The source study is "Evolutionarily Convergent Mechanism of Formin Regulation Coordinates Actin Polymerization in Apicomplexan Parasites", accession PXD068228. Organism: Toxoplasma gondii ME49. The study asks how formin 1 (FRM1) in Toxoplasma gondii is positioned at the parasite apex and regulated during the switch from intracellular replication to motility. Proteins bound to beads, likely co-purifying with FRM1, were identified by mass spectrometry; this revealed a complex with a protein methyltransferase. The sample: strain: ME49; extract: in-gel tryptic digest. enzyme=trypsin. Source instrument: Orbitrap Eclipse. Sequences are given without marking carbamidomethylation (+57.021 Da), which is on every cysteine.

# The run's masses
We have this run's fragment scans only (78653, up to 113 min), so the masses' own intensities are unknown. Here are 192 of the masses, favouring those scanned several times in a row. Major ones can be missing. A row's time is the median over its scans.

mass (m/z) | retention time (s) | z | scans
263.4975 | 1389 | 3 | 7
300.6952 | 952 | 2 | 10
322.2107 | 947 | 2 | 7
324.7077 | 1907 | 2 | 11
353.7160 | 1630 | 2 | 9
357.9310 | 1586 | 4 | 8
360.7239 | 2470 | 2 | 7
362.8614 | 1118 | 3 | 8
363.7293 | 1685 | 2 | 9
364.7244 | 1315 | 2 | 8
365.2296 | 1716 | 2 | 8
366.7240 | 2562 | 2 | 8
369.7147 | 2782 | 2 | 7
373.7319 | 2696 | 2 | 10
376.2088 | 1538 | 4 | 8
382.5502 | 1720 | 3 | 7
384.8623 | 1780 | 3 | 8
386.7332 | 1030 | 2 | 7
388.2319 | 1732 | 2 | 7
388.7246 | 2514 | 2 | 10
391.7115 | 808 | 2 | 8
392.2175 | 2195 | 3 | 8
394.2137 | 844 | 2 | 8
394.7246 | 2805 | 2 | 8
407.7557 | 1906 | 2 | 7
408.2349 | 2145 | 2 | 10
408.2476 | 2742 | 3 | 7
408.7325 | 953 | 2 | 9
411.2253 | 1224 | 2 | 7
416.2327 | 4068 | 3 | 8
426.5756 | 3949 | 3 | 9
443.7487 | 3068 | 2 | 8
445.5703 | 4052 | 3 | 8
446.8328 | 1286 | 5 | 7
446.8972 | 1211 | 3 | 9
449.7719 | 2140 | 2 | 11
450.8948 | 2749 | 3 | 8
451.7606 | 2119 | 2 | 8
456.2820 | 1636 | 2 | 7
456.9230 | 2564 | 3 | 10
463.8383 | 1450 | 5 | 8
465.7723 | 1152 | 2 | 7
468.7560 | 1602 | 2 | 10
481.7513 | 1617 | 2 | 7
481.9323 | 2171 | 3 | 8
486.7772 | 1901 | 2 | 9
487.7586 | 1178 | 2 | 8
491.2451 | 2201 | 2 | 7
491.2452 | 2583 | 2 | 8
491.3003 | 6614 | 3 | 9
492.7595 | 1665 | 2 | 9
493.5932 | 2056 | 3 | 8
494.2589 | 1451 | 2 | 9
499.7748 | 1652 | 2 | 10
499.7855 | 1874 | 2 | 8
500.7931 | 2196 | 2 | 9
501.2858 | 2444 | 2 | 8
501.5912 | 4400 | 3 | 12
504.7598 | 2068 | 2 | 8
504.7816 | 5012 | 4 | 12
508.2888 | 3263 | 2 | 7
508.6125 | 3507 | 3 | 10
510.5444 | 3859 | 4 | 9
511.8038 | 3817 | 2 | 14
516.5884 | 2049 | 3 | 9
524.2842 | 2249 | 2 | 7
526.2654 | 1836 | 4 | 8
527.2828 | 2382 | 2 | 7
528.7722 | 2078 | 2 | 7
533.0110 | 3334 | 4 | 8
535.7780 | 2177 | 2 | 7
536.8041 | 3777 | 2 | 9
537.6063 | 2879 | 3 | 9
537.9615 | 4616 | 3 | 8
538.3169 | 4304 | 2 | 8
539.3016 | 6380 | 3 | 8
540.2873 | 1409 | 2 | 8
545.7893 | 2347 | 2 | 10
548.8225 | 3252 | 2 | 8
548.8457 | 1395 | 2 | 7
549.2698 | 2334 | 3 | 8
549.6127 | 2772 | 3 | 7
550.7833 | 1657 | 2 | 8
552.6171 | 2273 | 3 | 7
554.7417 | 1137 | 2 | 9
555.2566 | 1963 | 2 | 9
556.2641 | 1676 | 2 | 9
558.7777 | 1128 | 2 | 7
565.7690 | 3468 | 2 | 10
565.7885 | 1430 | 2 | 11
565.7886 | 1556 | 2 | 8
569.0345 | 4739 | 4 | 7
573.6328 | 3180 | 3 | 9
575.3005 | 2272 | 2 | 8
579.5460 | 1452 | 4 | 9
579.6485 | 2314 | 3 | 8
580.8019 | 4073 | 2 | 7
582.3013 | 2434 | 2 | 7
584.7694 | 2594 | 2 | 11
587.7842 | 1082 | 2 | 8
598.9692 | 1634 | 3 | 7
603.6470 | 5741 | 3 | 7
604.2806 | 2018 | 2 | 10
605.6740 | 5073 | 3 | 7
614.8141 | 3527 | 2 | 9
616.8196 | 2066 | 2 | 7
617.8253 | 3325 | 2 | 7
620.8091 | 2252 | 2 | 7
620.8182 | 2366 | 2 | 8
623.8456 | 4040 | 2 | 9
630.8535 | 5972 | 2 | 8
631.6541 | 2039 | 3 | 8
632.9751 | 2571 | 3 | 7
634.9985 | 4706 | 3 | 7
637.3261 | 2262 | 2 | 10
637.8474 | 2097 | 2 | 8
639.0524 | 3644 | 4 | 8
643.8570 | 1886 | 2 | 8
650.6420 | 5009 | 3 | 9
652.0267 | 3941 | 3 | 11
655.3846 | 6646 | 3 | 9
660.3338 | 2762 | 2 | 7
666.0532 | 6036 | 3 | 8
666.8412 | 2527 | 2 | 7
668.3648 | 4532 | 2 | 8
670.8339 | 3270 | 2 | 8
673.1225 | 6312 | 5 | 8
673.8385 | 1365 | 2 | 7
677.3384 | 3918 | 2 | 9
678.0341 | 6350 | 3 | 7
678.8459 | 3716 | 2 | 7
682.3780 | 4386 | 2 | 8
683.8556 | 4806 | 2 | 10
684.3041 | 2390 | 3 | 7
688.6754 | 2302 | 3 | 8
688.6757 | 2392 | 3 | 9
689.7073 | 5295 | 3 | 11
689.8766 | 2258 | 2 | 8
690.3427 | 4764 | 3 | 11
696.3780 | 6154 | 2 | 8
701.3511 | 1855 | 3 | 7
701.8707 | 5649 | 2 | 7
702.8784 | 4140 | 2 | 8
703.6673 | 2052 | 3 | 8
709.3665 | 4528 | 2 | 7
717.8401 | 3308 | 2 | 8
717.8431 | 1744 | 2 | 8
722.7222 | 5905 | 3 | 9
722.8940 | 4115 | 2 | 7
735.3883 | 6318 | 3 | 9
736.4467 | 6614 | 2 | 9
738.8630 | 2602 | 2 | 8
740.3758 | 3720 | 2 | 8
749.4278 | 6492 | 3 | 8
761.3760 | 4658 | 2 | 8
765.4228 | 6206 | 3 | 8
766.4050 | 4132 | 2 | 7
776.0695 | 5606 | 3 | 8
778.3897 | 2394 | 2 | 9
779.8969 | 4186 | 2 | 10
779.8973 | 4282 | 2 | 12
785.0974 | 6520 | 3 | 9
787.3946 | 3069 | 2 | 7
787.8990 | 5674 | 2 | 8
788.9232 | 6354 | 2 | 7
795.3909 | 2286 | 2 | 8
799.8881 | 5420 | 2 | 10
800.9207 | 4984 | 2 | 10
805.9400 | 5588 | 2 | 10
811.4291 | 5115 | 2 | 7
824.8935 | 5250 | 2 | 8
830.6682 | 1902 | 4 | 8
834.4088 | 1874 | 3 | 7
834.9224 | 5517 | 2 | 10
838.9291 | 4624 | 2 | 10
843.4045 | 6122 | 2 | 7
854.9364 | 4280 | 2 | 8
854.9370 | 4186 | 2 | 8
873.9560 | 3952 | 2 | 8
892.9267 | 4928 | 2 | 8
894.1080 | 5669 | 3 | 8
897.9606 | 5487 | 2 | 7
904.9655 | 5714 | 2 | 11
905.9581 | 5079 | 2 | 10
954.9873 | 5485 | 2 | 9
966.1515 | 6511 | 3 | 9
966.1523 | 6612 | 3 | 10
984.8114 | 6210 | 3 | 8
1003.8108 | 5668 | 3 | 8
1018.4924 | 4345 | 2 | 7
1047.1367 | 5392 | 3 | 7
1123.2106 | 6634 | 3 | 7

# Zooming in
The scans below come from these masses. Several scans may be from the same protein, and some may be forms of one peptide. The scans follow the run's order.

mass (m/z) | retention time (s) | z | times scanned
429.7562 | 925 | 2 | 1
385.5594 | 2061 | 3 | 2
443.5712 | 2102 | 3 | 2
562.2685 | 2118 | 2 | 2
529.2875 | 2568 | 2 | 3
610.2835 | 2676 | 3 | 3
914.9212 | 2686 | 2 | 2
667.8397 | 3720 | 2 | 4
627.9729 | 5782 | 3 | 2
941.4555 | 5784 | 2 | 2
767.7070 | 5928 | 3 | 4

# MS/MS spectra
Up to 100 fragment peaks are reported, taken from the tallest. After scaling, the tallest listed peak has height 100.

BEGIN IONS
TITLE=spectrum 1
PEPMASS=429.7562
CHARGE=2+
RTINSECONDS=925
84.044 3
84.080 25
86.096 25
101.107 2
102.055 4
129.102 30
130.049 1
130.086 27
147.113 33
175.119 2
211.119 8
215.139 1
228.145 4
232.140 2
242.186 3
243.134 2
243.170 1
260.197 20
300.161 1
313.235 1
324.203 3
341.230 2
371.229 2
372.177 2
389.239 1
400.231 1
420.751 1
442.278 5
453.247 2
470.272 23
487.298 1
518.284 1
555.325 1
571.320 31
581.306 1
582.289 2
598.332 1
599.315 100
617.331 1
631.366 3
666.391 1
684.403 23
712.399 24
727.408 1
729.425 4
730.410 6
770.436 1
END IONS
Explained peaks: immonium E-18 (84.044) | immonium K-17 (84.080) | immonium L/I (86.096) | immonium K (101.107) | immonium E (102.055) | y1-18 (129.102) | y1-17 (130.086) | y1 (147.113) | b2-17 (211.119) | LE-28 internal (215.139) | b2 (228.145) | y2-18 (242.186) | LE internal (243.134) | y2-17 (243.170) | y2 (260.197) | b5^2 (300.161) | a3 (313.235) | b3-17 (324.203) | b3 (341.230) | y3-18 (371.229) | LEE internal (372.177) | y3 (389.239) | p-18^2 (420.751) | a4 (442.278) | b4-17 (453.247) | b4 (470.272) | y4 (518.284) | a5 (571.320) | b5-18 (581.306) | b5-17 (582.289) | b5 (599.315) | y5 (631.366) | a6 (684.403) | b6 (712.399) | y6-17 (770.436)
Candidate: ARLEELK (0.99)
From: Uncharacterized protein (TGME49_217680, S8EUV4)

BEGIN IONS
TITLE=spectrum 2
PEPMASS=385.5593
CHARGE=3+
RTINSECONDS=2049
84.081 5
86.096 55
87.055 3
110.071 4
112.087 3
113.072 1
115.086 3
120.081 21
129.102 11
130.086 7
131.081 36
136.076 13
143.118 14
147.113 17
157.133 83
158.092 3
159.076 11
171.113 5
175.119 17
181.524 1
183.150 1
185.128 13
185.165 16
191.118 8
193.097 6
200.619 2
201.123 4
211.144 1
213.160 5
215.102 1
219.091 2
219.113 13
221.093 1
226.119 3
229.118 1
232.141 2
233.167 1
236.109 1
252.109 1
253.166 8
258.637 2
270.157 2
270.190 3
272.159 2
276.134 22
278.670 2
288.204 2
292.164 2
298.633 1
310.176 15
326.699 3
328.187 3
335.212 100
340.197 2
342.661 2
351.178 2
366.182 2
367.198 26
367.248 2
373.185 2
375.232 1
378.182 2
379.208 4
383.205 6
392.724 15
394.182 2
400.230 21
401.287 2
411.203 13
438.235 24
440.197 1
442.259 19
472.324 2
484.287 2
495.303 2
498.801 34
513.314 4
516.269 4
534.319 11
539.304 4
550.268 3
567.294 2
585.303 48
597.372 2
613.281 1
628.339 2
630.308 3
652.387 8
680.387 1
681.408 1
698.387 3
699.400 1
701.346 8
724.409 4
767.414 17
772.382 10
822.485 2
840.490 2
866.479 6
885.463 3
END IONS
Explained peaks: immonium L/I (86.096) | immonium R-17 (112.087) | a2 (131.081) | AL-28 internal (157.133) | y1-17 (158.092) | b2 (159.076) | y1 (175.119) | AL internal (185.128) | LV-28 internal (185.165) | y3^2 (200.619) | DL-28 internal (201.123) | LV internal (213.160) | VD internal (215.102) | PQ internal (226.119) | DL internal (229.118) | y4-17^2 (270.157) | LR internal (270.190) | b3 (272.159) | y4^2 (278.670) | y5-17^2 (326.699) | LVD internal (328.187) | y5^2 (335.212) | y3-17 (383.205) | y6^2 (392.724) | y3 (400.230) | y7^2 (442.259) | VDLR internal (484.287) | LRPQ internal (495.303) | y8^2 (498.801) | y9^2 (534.319) | y4-17 (539.304) | y5-17 (652.387) | y6-17 (767.414) | y7-17 (866.479)
Candidate: SALVDLRPQR (0.99)
From: Uncharacterized protein (TGME49_217680, S8EUV4)

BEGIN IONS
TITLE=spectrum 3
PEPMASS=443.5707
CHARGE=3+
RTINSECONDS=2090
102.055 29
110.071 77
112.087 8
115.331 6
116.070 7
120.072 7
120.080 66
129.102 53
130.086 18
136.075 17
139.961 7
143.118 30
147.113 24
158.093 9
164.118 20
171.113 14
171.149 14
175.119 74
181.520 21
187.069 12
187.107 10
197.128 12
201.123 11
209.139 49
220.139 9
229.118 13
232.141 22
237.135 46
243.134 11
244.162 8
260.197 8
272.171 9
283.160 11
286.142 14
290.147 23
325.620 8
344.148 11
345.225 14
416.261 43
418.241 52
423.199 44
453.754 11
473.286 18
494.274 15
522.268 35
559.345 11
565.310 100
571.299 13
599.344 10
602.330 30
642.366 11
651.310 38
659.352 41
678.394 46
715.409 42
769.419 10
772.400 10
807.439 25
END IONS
Explained peaks: immonium E (102.055) | immonium H (110.071) | immonium R-17 (112.087) | immonium F (120.080) | VA-28 internal (143.118) | y1-17 (158.093) | VA internal (171.113) | y1 (175.119) | VE-28 internal (201.123) | a2 (209.139) | VE internal (229.118) | b2 (237.135) | EL internal (243.134) | y4^2 (283.160) | VAD internal (286.142) | y2 (290.147) | DVE internal (344.148) | y3 (418.241) | b4 (423.199) | y7^2 (453.754) | a5 (494.274) | b5 (522.268) | y4 (565.310) | b6 (651.310) | y5 (678.394) | y6 (807.439)
Candidate: HVADVELFKDR (0.99)
From: Uncharacterized protein (TGME49_217680, S8EUV4)

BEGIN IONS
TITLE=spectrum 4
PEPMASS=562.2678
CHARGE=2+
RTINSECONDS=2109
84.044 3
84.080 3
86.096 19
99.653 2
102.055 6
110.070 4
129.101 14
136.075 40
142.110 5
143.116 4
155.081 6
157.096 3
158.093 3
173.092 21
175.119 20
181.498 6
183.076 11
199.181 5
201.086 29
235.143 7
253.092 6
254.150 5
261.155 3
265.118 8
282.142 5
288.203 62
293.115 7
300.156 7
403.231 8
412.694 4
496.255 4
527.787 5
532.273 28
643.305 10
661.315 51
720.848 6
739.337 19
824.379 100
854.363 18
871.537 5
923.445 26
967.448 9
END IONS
Explained peaks: immonium E-18 (84.044) | immonium L/I (86.096) | a1 (102.055) | immonium Y (136.075) | y1-17 (158.093) | a2 (173.092) | y1 (175.119) | b2-18 (183.076) | b2 (201.086) | YE-28 internal (265.118) | b3-18 (282.142) | y2 (288.203) | YE internal (293.115) | b3 (300.156) | y3 (403.231) | y6^2 (412.694) | y4 (532.273) | y5-18 (643.305) | y5 (661.315) | y6 (824.379) | y7 (923.445)
Candidate: EAVYEEDIR (0.99)
From: Uncharacterized protein (TGME49_217680, S8EUV4)

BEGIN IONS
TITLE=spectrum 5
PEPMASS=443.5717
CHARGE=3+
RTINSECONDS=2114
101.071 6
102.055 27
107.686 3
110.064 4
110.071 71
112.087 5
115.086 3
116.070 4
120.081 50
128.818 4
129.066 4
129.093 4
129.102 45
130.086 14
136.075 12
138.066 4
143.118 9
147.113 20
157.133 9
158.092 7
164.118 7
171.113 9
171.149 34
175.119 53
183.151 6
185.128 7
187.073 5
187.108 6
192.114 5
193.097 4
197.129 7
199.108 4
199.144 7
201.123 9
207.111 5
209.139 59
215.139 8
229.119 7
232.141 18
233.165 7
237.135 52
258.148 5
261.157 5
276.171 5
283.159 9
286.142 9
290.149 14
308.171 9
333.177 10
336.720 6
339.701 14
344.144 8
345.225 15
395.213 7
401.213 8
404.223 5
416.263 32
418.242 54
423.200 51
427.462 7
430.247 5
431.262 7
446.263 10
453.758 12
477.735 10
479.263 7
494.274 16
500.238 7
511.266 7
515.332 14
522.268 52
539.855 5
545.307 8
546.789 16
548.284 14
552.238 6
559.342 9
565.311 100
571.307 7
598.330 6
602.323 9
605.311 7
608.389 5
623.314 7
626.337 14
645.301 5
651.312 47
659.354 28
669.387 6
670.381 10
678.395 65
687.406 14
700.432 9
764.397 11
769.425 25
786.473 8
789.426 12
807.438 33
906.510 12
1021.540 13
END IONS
The same precursor as scan 3 and at about the same time. Shared peaks include scan 3's y1, y2, y3, y4, y4^2, y5, y6 and y7^2.
Explained peaks: immonium E (102.055) | immonium H (110.071) | immonium R-17 (112.087) | immonium F (120.081) | VA-28 internal (143.118) | y1-17 (158.092) | VA internal (171.113) | y1 (175.119) | AD internal (187.073) | VE-28 internal (201.123) | a2 (209.139) | VE internal (229.119) | b2 (237.135) | FK internal (276.171) | y4^2 (283.159) | VAD internal (286.142) | y2 (290.149) | b3 (308.171) | y5^2 (339.701) | DVE internal (344.144) | y6-18^2 (395.213) | y3-17 (401.213) | y6^2 (404.223) | y3 (418.242) | b4 (423.200) | y7^2 (453.758) | a5 (494.274) | y8^2 (511.266) | b5 (522.268) | y9^2 (546.789) | y4-17 (548.284) | y4 (565.311) | a6 (623.314) | b6 (651.312) | y5 (678.395) | b7 (764.397) | y6-18 (789.426) | y6 (807.438) | y7 (906.510) | y8 (1021.540)
Candidate: HVADVELFKDR (0.99)
From: Uncharacterized protein (TGME49_217680, S8EUV4)

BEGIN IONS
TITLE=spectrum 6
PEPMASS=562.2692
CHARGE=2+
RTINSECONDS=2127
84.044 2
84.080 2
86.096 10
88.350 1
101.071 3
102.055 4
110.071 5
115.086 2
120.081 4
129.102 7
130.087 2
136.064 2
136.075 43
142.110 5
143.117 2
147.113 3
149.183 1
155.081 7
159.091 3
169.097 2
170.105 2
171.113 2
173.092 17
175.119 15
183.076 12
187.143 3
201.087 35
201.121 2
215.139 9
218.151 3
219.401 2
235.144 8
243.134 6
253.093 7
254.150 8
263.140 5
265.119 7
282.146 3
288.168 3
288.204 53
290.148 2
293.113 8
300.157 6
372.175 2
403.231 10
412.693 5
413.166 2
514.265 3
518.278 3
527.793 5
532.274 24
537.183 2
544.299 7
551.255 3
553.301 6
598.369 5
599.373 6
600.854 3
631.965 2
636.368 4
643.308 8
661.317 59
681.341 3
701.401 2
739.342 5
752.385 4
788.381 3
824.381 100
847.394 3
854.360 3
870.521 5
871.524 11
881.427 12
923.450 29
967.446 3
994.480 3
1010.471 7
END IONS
Same precursor as scan 4 and at about the same time. Shared peaks include scan 4's y1, y2, y3, y4, y5, y6, y6^2 and y7.
Explained peaks: immonium E-18 (84.044) | immonium L/I (86.096) | a1 (102.055) | immonium Y (136.075) | AV-28 internal (143.117) | AV internal (171.113) | a2 (173.092) | y1 (175.119) | b2-18 (183.076) | b2 (201.087) | VY-28 internal (235.144) | VY internal (263.140) | YE-28 internal (265.119) | b3-18 (282.146) | y2 (288.204) | YE internal (293.113) | b3 (300.157) | y3 (403.231) | y6^2 (412.693) | y4-18 (514.265) | y4 (532.274) | YEED internal (537.183) | y5-18 (643.308) | y5 (661.317) | y6 (824.381) | y7 (923.450) | y8 (994.480)
Candidate: EAVYEEDIR (0.99)
From: Uncharacterized protein (TGME49_217680, S8EUV4)

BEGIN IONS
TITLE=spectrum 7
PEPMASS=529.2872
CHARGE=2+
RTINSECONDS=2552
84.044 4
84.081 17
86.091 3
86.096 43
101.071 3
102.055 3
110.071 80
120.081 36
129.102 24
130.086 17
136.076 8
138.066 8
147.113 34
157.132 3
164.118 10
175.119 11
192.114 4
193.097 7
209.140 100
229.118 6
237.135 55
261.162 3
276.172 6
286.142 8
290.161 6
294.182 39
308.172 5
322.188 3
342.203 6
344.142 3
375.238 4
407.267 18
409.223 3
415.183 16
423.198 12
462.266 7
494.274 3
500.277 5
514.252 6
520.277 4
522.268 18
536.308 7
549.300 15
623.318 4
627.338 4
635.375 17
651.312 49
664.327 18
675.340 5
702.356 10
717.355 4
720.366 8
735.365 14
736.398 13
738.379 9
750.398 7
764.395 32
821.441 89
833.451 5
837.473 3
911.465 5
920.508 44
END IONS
Compared with scan 3, this peptide measures about 271.13 Da lighter. The peaks in common include scan 3's b2, b4, b5 and b6. Moved by the same mass: scan 3's y3 to 147.113 (y1 here), y4 to 294.182 (y2 here), y5 to 407.267 (y3 here), y6 to 536.308 (y4 here).
Explained peaks: immonium E-18 (84.044) | immonium K-17 (84.081) | immonium L/I (86.096) | immonium E (102.055) | immonium H (110.071) | immonium F (120.081) | y1-18 (129.102) | y1-17 (130.086) | y1 (147.113) | a2 (209.140) | VE internal (229.118) | b2 (237.135) | LF internal (261.162) | y2-18 (276.172) | VAD internal (286.142) | b3-18 (290.161) | y2 (294.182) | b3 (308.172) | VEL internal (342.203) | y3 (407.267) | ADVE internal (415.183) | b4 (423.198) | a5 (494.274) | p-18^2 (520.277) | b5 (522.268) | y4 (536.308) | a6 (623.318) | y5 (635.375) | b6 (651.312) | a7 (736.398) | y6 (750.398) | b7 (764.395) | y7 (821.441) | b8 (911.465) | y8 (920.508)
Candidate: HVADVELFK (0.99)
From: Uncharacterized protein (TGME49_217680, S8EUV4)

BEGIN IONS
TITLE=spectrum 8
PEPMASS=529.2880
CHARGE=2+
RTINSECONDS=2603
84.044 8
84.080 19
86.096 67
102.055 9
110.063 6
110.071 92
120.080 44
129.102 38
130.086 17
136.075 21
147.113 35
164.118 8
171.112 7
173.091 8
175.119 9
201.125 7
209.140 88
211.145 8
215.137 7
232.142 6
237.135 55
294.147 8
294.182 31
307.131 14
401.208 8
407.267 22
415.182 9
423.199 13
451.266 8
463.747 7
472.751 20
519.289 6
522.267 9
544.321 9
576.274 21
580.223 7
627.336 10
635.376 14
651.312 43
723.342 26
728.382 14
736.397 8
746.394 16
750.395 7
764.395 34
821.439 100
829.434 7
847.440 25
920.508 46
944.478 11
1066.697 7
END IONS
Same precursor as scan 7. The peaks in common include scan 7's b6, b7, y1, y2, y3, y5, y7 and y8.
Explained peaks: immonium E-18 (84.044) | immonium K-17 (84.080) | immonium L/I (86.096) | immonium E (102.055) | immonium H (110.071) | immonium F (120.080) | y1-18 (129.102) | y1-17 (130.086) | y1 (147.113) | VA internal (171.112) | a2 (209.140) | b2 (237.135) | y2 (294.182) | y3 (407.267) | ADVE internal (415.182) | b4 (423.199) | b5 (522.267) | y5 (635.376) | b6 (651.312) | a7 (736.397) | b7 (764.395) | y7 (821.439) | y8 (920.508)
Candidate: HVADVELFK (0.99)
From: Uncharacterized protein (TGME49_217680, S8EUV4)

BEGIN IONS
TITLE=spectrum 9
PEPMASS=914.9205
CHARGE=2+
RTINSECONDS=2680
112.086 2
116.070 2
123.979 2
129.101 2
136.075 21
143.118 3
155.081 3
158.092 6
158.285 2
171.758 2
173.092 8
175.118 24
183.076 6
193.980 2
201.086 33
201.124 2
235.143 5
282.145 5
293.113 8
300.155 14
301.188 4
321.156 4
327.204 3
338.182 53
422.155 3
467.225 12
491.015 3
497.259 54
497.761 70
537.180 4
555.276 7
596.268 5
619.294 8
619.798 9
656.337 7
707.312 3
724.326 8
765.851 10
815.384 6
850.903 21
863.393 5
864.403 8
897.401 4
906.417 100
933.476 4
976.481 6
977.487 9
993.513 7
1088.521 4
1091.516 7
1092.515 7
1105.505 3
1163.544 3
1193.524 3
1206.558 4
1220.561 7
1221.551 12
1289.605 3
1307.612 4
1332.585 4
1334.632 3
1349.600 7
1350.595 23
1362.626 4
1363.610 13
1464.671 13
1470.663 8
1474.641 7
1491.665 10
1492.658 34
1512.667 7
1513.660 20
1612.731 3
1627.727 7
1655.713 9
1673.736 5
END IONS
Compared with scan 6, this peptide measures about 705.30 Da heavier. Shared peaks include that scan's b2, b3 and y1. Moved by the same mass: that scan's y2 to 993.513 (y7 here).
Explained peaks: immonium R-17 (112.086) | immonium Y (136.075) | y1-17 (158.092) | a2 (173.092) | y1 (175.118) | b2-18 (183.076) | b2 (201.086) | b3-18 (282.145) | YE internal (293.113) | b3 (300.155) | y2-17 (321.156) | y2 (338.182) | YEE internal (422.155) | y3 (467.225) | y7^2 (497.259) | YEED internal (537.180) | y4 (596.268) | y9^2 (619.294) | y9^2 iso1 (619.798) | y5 (724.326) | y6-17 (863.393) | p-17^2 (906.417) | y7-17 (976.481) | y7 (993.513) | y8-17 (1091.516) | y8-17 iso1 (1092.515) | y9-17 (1220.561) | y10-17 (1349.600) | b11 (1362.626) | b12-17 (1474.641) | b12 (1491.665) | y11-17 (1512.667)
Candidate: EAVYEEDIRQEEYR (0.99)
From: Uncharacterized protein (TGME49_217680, S8EUV4)

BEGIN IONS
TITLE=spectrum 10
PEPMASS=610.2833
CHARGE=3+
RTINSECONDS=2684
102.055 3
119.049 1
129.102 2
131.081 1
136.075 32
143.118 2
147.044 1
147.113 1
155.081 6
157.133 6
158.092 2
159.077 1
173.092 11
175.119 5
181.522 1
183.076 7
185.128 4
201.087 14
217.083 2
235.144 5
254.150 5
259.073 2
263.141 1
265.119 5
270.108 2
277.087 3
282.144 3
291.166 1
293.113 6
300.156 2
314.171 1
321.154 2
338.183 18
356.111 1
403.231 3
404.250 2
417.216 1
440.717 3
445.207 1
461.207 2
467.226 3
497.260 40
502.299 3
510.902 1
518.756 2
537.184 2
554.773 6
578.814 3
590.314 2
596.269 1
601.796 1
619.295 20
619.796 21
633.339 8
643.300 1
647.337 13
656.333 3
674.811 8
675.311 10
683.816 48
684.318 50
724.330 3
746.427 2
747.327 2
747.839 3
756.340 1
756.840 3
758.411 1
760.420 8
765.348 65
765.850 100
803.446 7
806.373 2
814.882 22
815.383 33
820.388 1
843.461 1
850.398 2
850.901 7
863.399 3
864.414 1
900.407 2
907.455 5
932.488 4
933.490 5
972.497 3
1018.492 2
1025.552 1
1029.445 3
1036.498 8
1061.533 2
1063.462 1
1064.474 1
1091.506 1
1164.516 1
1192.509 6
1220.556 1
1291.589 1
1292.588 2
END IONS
Same neutral mass as scan 9, at another charge and at about the same time. The peaks in common include scan 9's b3, y1, y2, y3, y4, y5, y7^2 and y9^2.
Explained peaks: a1 (102.055) | immonium Y (136.075) | y1-17 (158.092) | a2 (173.092) | y1 (175.119) | b2-18 (183.076) | b2 (201.087) | VY-28 internal (235.144) | VY internal (263.141) | YE-28 internal (265.119) | b3-18 (282.144) | YE internal (293.113) | b3 (300.156) | y2-17 (321.154) | y2 (338.183) | y6^2 (440.717) | b4-18 (445.207) | y3 (467.226) | y7^2 (497.260) | YEED internal (537.184) | y8^2 (554.773) | y4 (596.269) | y9^2 (619.295) | y9^2 iso1 (619.796) | y10-18^2 (674.811) | y10-18^2 iso1 (675.311) | y10^2 (683.816) | y10^2 iso1 (684.318) | y5 (724.330) | y11-18^2 (756.340) | y11-17^2 (756.840) | y11^2 (765.348) | y11^2 iso1 (765.850) | y12-17^2 (806.373) | y12^2 (814.882) | y12^2 iso1 (815.383) | y13^2 (850.398) | y6-17 (863.399) | y8-17 (1091.506) | y9-17 (1220.556)
Candidate: EAVYEEDIRQEEYR (0.99)
From: Uncharacterized protein (TGME49_217680, S8EUV4)

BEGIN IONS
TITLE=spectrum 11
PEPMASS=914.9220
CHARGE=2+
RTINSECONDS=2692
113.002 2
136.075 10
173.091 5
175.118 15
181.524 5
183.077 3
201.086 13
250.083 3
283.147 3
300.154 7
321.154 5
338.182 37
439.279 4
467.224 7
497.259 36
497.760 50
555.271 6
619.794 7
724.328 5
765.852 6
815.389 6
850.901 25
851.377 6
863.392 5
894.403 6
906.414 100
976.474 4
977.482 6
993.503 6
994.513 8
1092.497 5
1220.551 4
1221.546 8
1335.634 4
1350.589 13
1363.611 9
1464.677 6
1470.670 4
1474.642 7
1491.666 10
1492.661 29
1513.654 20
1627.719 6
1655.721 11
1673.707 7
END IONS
Same neutral mass as scan 10, at another charge and at about the same time. The peaks in common include that scan's b2, b3, y1, y2, y3, y5 and y7^2.
Explained peaks: immonium Y (136.075) | a2 (173.091) | y1 (175.118) | b2-18 (183.077) | b2 (201.086) | b3 (300.154) | y2-17 (321.154) | y2 (338.182) | y3 (467.224) | y7^2 (497.259) | y5 (724.328) | y6-17 (863.392) | p-17^2 (906.414) | y7-17 (976.474) | y7 (993.503) | y9-17 (1220.551) | b12-17 (1474.642) | b12 (1491.666)
Candidate: EAVYEEDIRQEEYR (0.99)
From: Uncharacterized protein (TGME49_217680, S8EUV4)

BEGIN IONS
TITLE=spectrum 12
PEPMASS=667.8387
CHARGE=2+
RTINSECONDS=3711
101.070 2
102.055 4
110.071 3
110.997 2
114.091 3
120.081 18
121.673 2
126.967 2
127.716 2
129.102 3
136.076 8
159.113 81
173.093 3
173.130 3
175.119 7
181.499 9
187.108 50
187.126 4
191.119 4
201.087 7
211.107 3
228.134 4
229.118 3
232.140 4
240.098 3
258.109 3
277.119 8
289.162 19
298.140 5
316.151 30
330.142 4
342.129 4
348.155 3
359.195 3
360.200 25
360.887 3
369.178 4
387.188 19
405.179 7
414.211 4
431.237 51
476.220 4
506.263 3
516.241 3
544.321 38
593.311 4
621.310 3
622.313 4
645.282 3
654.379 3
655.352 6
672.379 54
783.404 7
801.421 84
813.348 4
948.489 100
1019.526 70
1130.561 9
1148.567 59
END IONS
Explained peaks: immonium Q (101.070) | immonium E (102.055) | immonium F (120.081) | a2 (159.113) | EA-28 internal (173.093) | y1 (175.119) | b2 (187.108) | EA internal (201.087) | VE-18 internal (211.107) | VE internal (229.118) | y2 (232.140) | EQ-18 internal (240.098) | EQ internal (258.109) | FE internal (277.119) | y3 (289.162) | b3-18 (298.140) | b3 (316.151) | EAF internal (348.155) | a4 (359.195) | y4 (360.200) | b4-18 (369.178) | b4 (387.188) | FEQ internal (405.179) | y5-17 (414.211) | y5 (431.237) | b5-18 (516.241) | y6 (544.321) | b6-18 (645.282) | y7-17 (655.352) | y7 (672.379) | y8-18 (783.404) | y8 (801.421) | y9 (948.489) | y10 (1019.526) | y11-18 (1130.561) | y11 (1148.567)
Candidate: SVEAFEQIAAGGR (0.99)
From: Uncharacterized protein (TGME49_217680, S8EUV4)

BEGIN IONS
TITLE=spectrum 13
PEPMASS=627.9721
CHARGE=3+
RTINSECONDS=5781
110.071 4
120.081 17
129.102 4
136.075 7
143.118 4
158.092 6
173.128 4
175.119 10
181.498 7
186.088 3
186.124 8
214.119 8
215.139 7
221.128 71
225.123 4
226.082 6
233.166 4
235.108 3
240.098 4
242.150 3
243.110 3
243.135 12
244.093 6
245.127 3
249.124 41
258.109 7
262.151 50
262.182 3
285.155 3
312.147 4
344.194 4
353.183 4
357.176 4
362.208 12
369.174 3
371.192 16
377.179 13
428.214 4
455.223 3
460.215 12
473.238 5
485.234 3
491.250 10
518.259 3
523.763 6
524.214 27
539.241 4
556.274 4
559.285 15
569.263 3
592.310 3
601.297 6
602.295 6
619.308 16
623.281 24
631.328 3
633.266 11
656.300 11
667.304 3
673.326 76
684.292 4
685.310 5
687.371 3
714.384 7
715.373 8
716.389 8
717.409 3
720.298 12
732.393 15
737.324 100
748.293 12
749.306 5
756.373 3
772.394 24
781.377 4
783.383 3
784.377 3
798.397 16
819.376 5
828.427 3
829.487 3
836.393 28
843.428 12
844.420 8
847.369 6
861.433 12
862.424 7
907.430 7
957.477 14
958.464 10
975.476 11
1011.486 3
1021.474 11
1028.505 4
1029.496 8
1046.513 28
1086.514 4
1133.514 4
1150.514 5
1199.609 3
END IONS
Explained peaks: immonium F (120.081) | y1-17 (158.092) | y1 (175.119) | NA internal (186.088) | VN-28 internal (186.124) | VN internal (214.119) | LE-28 internal (215.139) | a2 (221.128) | LE-18 internal (225.123) | EN-18 internal (226.082) | EQ-18 internal (240.098) | QL internal (242.150) | LE internal (243.135) | EN internal (244.093) | y2-17 (245.127) | b2 (249.124) | EQ internal (258.109) | y2 (262.151) | NAV internal (285.155) | y5^2 (312.147) | b3-18 (344.194) | LEQ-18 internal (353.183) | LEN internal (357.176) | b3 (362.208) | LEQ internal (371.192) | y3 (377.179) | LENA internal (428.214) | y4-64 (460.215) | b4-18 (473.238) | QLEN internal (485.234) | b4 (491.250) | FLEQ internal (518.259) | y4 (524.214) | y5-64 (559.285) | b5-18 (601.297) | b5 (619.308) | y5 (623.281) | y6-64 (673.326) | b6-18 (714.384) | b6-17 (715.373) | y6-17 (720.298) | b6 (732.393) | y6 (737.324) | y7-64 (772.394) | y7 (836.393) | b7-18 (843.428) | b7 (861.433) | y8 (907.430) | y9-64 (957.477) | b8 (975.476) | y9 (1021.474) | b9-18 (1028.505) | b9-17 (1029.496) | b9 (1046.513) | y10-64 (1086.514) | y10 (1150.514) | y11-64 (1199.609)
Candidate: TFLEQLENAVNVM[Oxidation]DSR (0.99)
From: Uncharacterized protein (TGME49_217680, S8EUV4)

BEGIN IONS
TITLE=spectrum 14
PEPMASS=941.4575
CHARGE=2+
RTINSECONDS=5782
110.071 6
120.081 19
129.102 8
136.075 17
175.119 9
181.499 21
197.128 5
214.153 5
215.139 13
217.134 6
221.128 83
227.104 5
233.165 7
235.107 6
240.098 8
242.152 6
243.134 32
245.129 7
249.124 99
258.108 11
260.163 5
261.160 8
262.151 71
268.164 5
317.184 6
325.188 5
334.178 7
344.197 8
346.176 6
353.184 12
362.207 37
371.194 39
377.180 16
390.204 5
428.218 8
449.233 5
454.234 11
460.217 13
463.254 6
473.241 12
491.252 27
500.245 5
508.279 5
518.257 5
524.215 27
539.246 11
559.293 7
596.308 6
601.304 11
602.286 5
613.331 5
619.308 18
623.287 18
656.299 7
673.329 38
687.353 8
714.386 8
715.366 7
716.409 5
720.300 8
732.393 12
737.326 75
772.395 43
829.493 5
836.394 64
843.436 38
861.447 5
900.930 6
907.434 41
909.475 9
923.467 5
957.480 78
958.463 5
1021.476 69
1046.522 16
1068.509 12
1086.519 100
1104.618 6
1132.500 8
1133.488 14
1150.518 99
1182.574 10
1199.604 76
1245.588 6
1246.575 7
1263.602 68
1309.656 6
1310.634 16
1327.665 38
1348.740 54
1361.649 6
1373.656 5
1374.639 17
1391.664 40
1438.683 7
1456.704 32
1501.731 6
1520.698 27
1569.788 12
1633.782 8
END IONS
Same neutral mass as scan 13, at another charge and at about the same time. Shared peaks include that scan's y3, y4, y5, y6, y7, y8, y9 and y10.
Explained peaks: immonium F (120.081) | y1 (175.119) | LE-28 internal (215.139) | a2 (221.128) | FL-28 internal (233.165) | EQ-18 internal (240.098) | QL internal (242.152) | LE internal (243.134) | y2-17 (245.129) | b2 (249.124) | EQ internal (258.108) | FL internal (261.160) | y2 (262.151) | b3-18 (344.197) | LEQ-18 internal (353.184) | b3 (362.207) | LEQ internal (371.194) | y3 (377.180) | FLE internal (390.204) | LENA internal (428.218) | y4-64 (460.217) | a4 (463.254) | b4-18 (473.241) | b4 (491.252) | y4 (524.215) | b5-18 (601.304) | b5-17 (602.286) | b5 (619.308) | y5 (623.287) | y6-64 (673.329) | b6-18 (714.386) | b6-17 (715.366) | y6-17 (720.300) | b6 (732.393) | y6 (737.326) | y7-64 (772.395) | y7 (836.394) | b7-18 (843.436) | b7 (861.447) | y8 (907.434) | b8-18 (957.480) | b8-17 (958.463) | y9 (1021.476) | b9 (1046.522) | y10-64 (1086.519) | y10-18 (1132.500) | y10-17 (1133.488) | y10 (1150.518) | y11-64 (1199.604) | y11-18 (1245.588) | y11-17 (1246.575) | y11 (1263.602) | y12-64 (1327.665) | y12-18 (1373.656) | y12-17 (1374.639) | y12 (1391.664) | y13-64 (1456.704) | y13 (1520.698) | y14-64 (1569.788) | y14 (1633.782)
Candidate: TFLEQLENAVNVM[Oxidation]DSR (0.99)
From: Uncharacterized protein (TGME49_217680, S8EUV4)

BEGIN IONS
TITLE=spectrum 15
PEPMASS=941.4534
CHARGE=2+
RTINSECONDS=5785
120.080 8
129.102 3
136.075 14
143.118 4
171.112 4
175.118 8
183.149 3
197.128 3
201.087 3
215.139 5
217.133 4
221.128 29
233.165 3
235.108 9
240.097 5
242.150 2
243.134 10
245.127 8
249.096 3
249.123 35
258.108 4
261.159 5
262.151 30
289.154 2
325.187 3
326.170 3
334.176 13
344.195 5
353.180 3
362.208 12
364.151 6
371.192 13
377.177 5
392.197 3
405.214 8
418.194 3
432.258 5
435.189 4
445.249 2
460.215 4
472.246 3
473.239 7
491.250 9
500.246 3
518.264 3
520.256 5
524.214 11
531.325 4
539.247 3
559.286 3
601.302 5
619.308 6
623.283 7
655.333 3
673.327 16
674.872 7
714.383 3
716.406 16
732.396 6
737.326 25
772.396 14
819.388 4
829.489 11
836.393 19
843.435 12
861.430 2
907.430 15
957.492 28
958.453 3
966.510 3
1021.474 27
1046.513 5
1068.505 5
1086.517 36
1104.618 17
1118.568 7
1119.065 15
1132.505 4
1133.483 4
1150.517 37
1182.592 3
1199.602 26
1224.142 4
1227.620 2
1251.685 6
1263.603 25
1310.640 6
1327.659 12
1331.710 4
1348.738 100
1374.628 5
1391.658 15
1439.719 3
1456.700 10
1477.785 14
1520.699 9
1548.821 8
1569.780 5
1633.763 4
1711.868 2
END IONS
The same neutral mass as scan 13, at another charge and at about the same time. The peaks in common include that scan's y3, y4, y5, y6, y7, y8, y9 and y10.
Explained peaks: immonium F (120.080) | AV-28 internal (143.118) | AV internal (171.112) | y1 (175.118) | LE-28 internal (215.139) | a2 (221.128) | FL-28 internal (233.165) | EQ-18 internal (240.097) | QL internal (242.150) | LE internal (243.134) | y2-17 (245.127) | b2 (249.123) | EQ internal (258.108) | FL internal (261.159) | y2 (262.151) | b3-18 (344.195) | LEQ-18 internal (353.180) | b3 (362.208) | LEQ internal (371.192) | y3 (377.177) | y4-64 (460.215) | b4-18 (473.239) | b4 (491.250) | FLEQ internal (518.264) | y4 (524.214) | y5-64 (559.286) | b5-18 (601.302) | b5 (619.308) | y5 (623.283) | y6-64 (673.327) | b6-18 (714.383) | b6 (732.396) | y6 (737.326) | y7-64 (772.396) | y7 (836.393) | y8-64 (843.435) | b7 (861.430) | y8 (907.430) | b8-17 (958.453) | y9 (1021.474) | b9 (1046.513) | y10-64 (1086.517) | y10-18 (1132.505) | y10-17 (1133.483) | y10 (1150.517) | y11-64 (1199.602) | y11 (1263.603) | y12-64 (1327.659) | y12-17 (1374.628) | y12 (1391.658) | y13-64 (1456.700) | y13 (1520.699) | y14-64 (1569.780)
Candidate: TFLEQLENAVNVM[Oxidation]DSR (0.99)
From: Uncharacterized protein (TGME49_217680, S8EUV4)

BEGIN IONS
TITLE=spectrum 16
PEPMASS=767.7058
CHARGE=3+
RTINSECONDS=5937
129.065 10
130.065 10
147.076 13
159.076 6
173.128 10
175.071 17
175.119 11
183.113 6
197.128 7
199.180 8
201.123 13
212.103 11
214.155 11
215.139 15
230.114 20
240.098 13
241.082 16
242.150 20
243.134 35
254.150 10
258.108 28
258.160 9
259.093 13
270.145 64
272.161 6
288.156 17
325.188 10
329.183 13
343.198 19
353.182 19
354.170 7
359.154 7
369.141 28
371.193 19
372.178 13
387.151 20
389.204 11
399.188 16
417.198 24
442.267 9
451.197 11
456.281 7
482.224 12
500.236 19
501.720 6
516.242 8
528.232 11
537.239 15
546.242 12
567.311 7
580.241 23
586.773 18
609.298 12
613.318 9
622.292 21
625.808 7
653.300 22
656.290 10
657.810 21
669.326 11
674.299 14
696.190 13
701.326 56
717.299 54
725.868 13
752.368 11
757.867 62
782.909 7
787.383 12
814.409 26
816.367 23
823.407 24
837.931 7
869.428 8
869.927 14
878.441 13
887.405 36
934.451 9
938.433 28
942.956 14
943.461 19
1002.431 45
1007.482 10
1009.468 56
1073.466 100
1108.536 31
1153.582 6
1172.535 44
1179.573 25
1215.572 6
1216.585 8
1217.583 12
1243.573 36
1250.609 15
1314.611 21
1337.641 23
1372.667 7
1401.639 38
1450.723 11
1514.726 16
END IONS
Explained peaks: a2 (147.076) | SA internal (159.076) | SL-28 internal (173.128) | b2 (175.071) | y1 (175.119) | SL-18 internal (183.113) | SL internal (201.123) | SAA-18 internal (212.103) | QI-28 internal (214.155) | LE-28 internal (215.139) | SAA internal (230.114) | EQ-18 internal (240.098) | EE-18 internal (241.082) | QI internal (242.150) | LE internal (243.134) | LSA-18 internal (254.150) | EQ internal (258.108) | EE internal (259.093) | b3-18 (270.145) | LSA internal (272.161) | b3 (288.156) | SAAV internal (329.183) | LSAA internal (343.198) | EQI-18 internal (353.182) | y5^2 (359.154) | EEQ-18 internal (369.141) | EQI internal (371.193) | LEE internal (372.178) | EEQ internal (387.151) | a4 (389.204) | b4-18 (399.188) | b4 (417.198) | QILS internal (442.267) | y3 (451.197) | LEEQ internal (500.236) | y8^2 (501.720) | y4-64 (516.242) | b5-18 (528.232) | y9^2 (537.239) | b5 (546.242) | y4 (580.241) | y10^2 (586.773) | y11^2 (622.292) | y12-64^2 (625.808) | y5-64 (653.300) | b6-18 (656.290) | y12^2 (657.810) | y13-64^2 (669.326) | b6 (674.299) | y13^2 (701.326) | y5 (717.299) | y14-64^2 (725.868) | y6-64 (752.368) | y14^2 (757.867) | b7 (787.383) | y15^2 (814.409) | y6 (816.367) | y7-64 (823.407) | y16-18^2 (869.428) | y16-17^2 (869.927) | y16^2 (878.441) | y7 (887.405) | y17-17^2 (934.451) | y8-64 (938.433) | y17^2 (942.956) | y17^2 iso1 (943.461) | y8 (1002.431) | y18^2 (1007.482) | y9-64 (1009.468) | y9 (1073.466) | y10-64 (1108.536) | y10 (1172.535) | y11-64 (1179.573) | y11 (1243.573) | y12-64 (1250.609) | y12 (1314.611) | y13-64 (1337.641) | y13 (1401.639) | y14-64 (1450.723) | y14 (1514.726)
Candidate: SSLEEQILSAAVADAVHEM[Oxidation]ER (0.99)
From: Uncharacterized protein (TGME49_217680, S8EUV4)

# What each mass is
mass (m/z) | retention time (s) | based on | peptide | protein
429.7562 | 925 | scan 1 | ARLEELK | Uncharacterized protein (S8EUV4)
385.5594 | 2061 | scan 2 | SALVDLRPQR | Uncharacterized protein (S8EUV4)
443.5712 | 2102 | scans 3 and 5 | HVADVELFKDR | Uncharacterized protein (S8EUV4)
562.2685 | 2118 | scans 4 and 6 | EAVYEEDIR | Uncharacterized protein (S8EUV4)
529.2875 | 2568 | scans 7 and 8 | HVADVELFK | Uncharacterized protein (S8EUV4)
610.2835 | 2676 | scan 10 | EAVYEEDIRQEEYR | Uncharacterized protein (S8EUV4)
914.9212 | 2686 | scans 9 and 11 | EAVYEEDIRQEEYR | Uncharacterized protein (S8EUV4)
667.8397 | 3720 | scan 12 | SVEAFEQIAAGGR | Uncharacterized protein (S8EUV4)
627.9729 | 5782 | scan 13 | TFLEQLENAVNVM[Oxidation]DSR | Uncharacterized protein (S8EUV4)
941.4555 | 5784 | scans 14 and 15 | TFLEQLENAVNVM[Oxidation]DSR | Uncharacterized protein (S8EUV4)
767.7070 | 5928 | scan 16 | SSLEEQILSAAVADAVHEM[Oxidation]ER | Uncharacterized protein (S8EUV4)

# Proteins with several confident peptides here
- Scans 1, 2, 3, 4, 5, 6, 7, 8, 9, 10, 11, 12, 13, 14, 15 and 16: 9 peptides of Uncharacterized protein (TGME49_217680, S8EUV4). These scans cover residues 354-376, 382-397, 463-473, 475-488, 491-497 and 507-527 of its 2234 residues.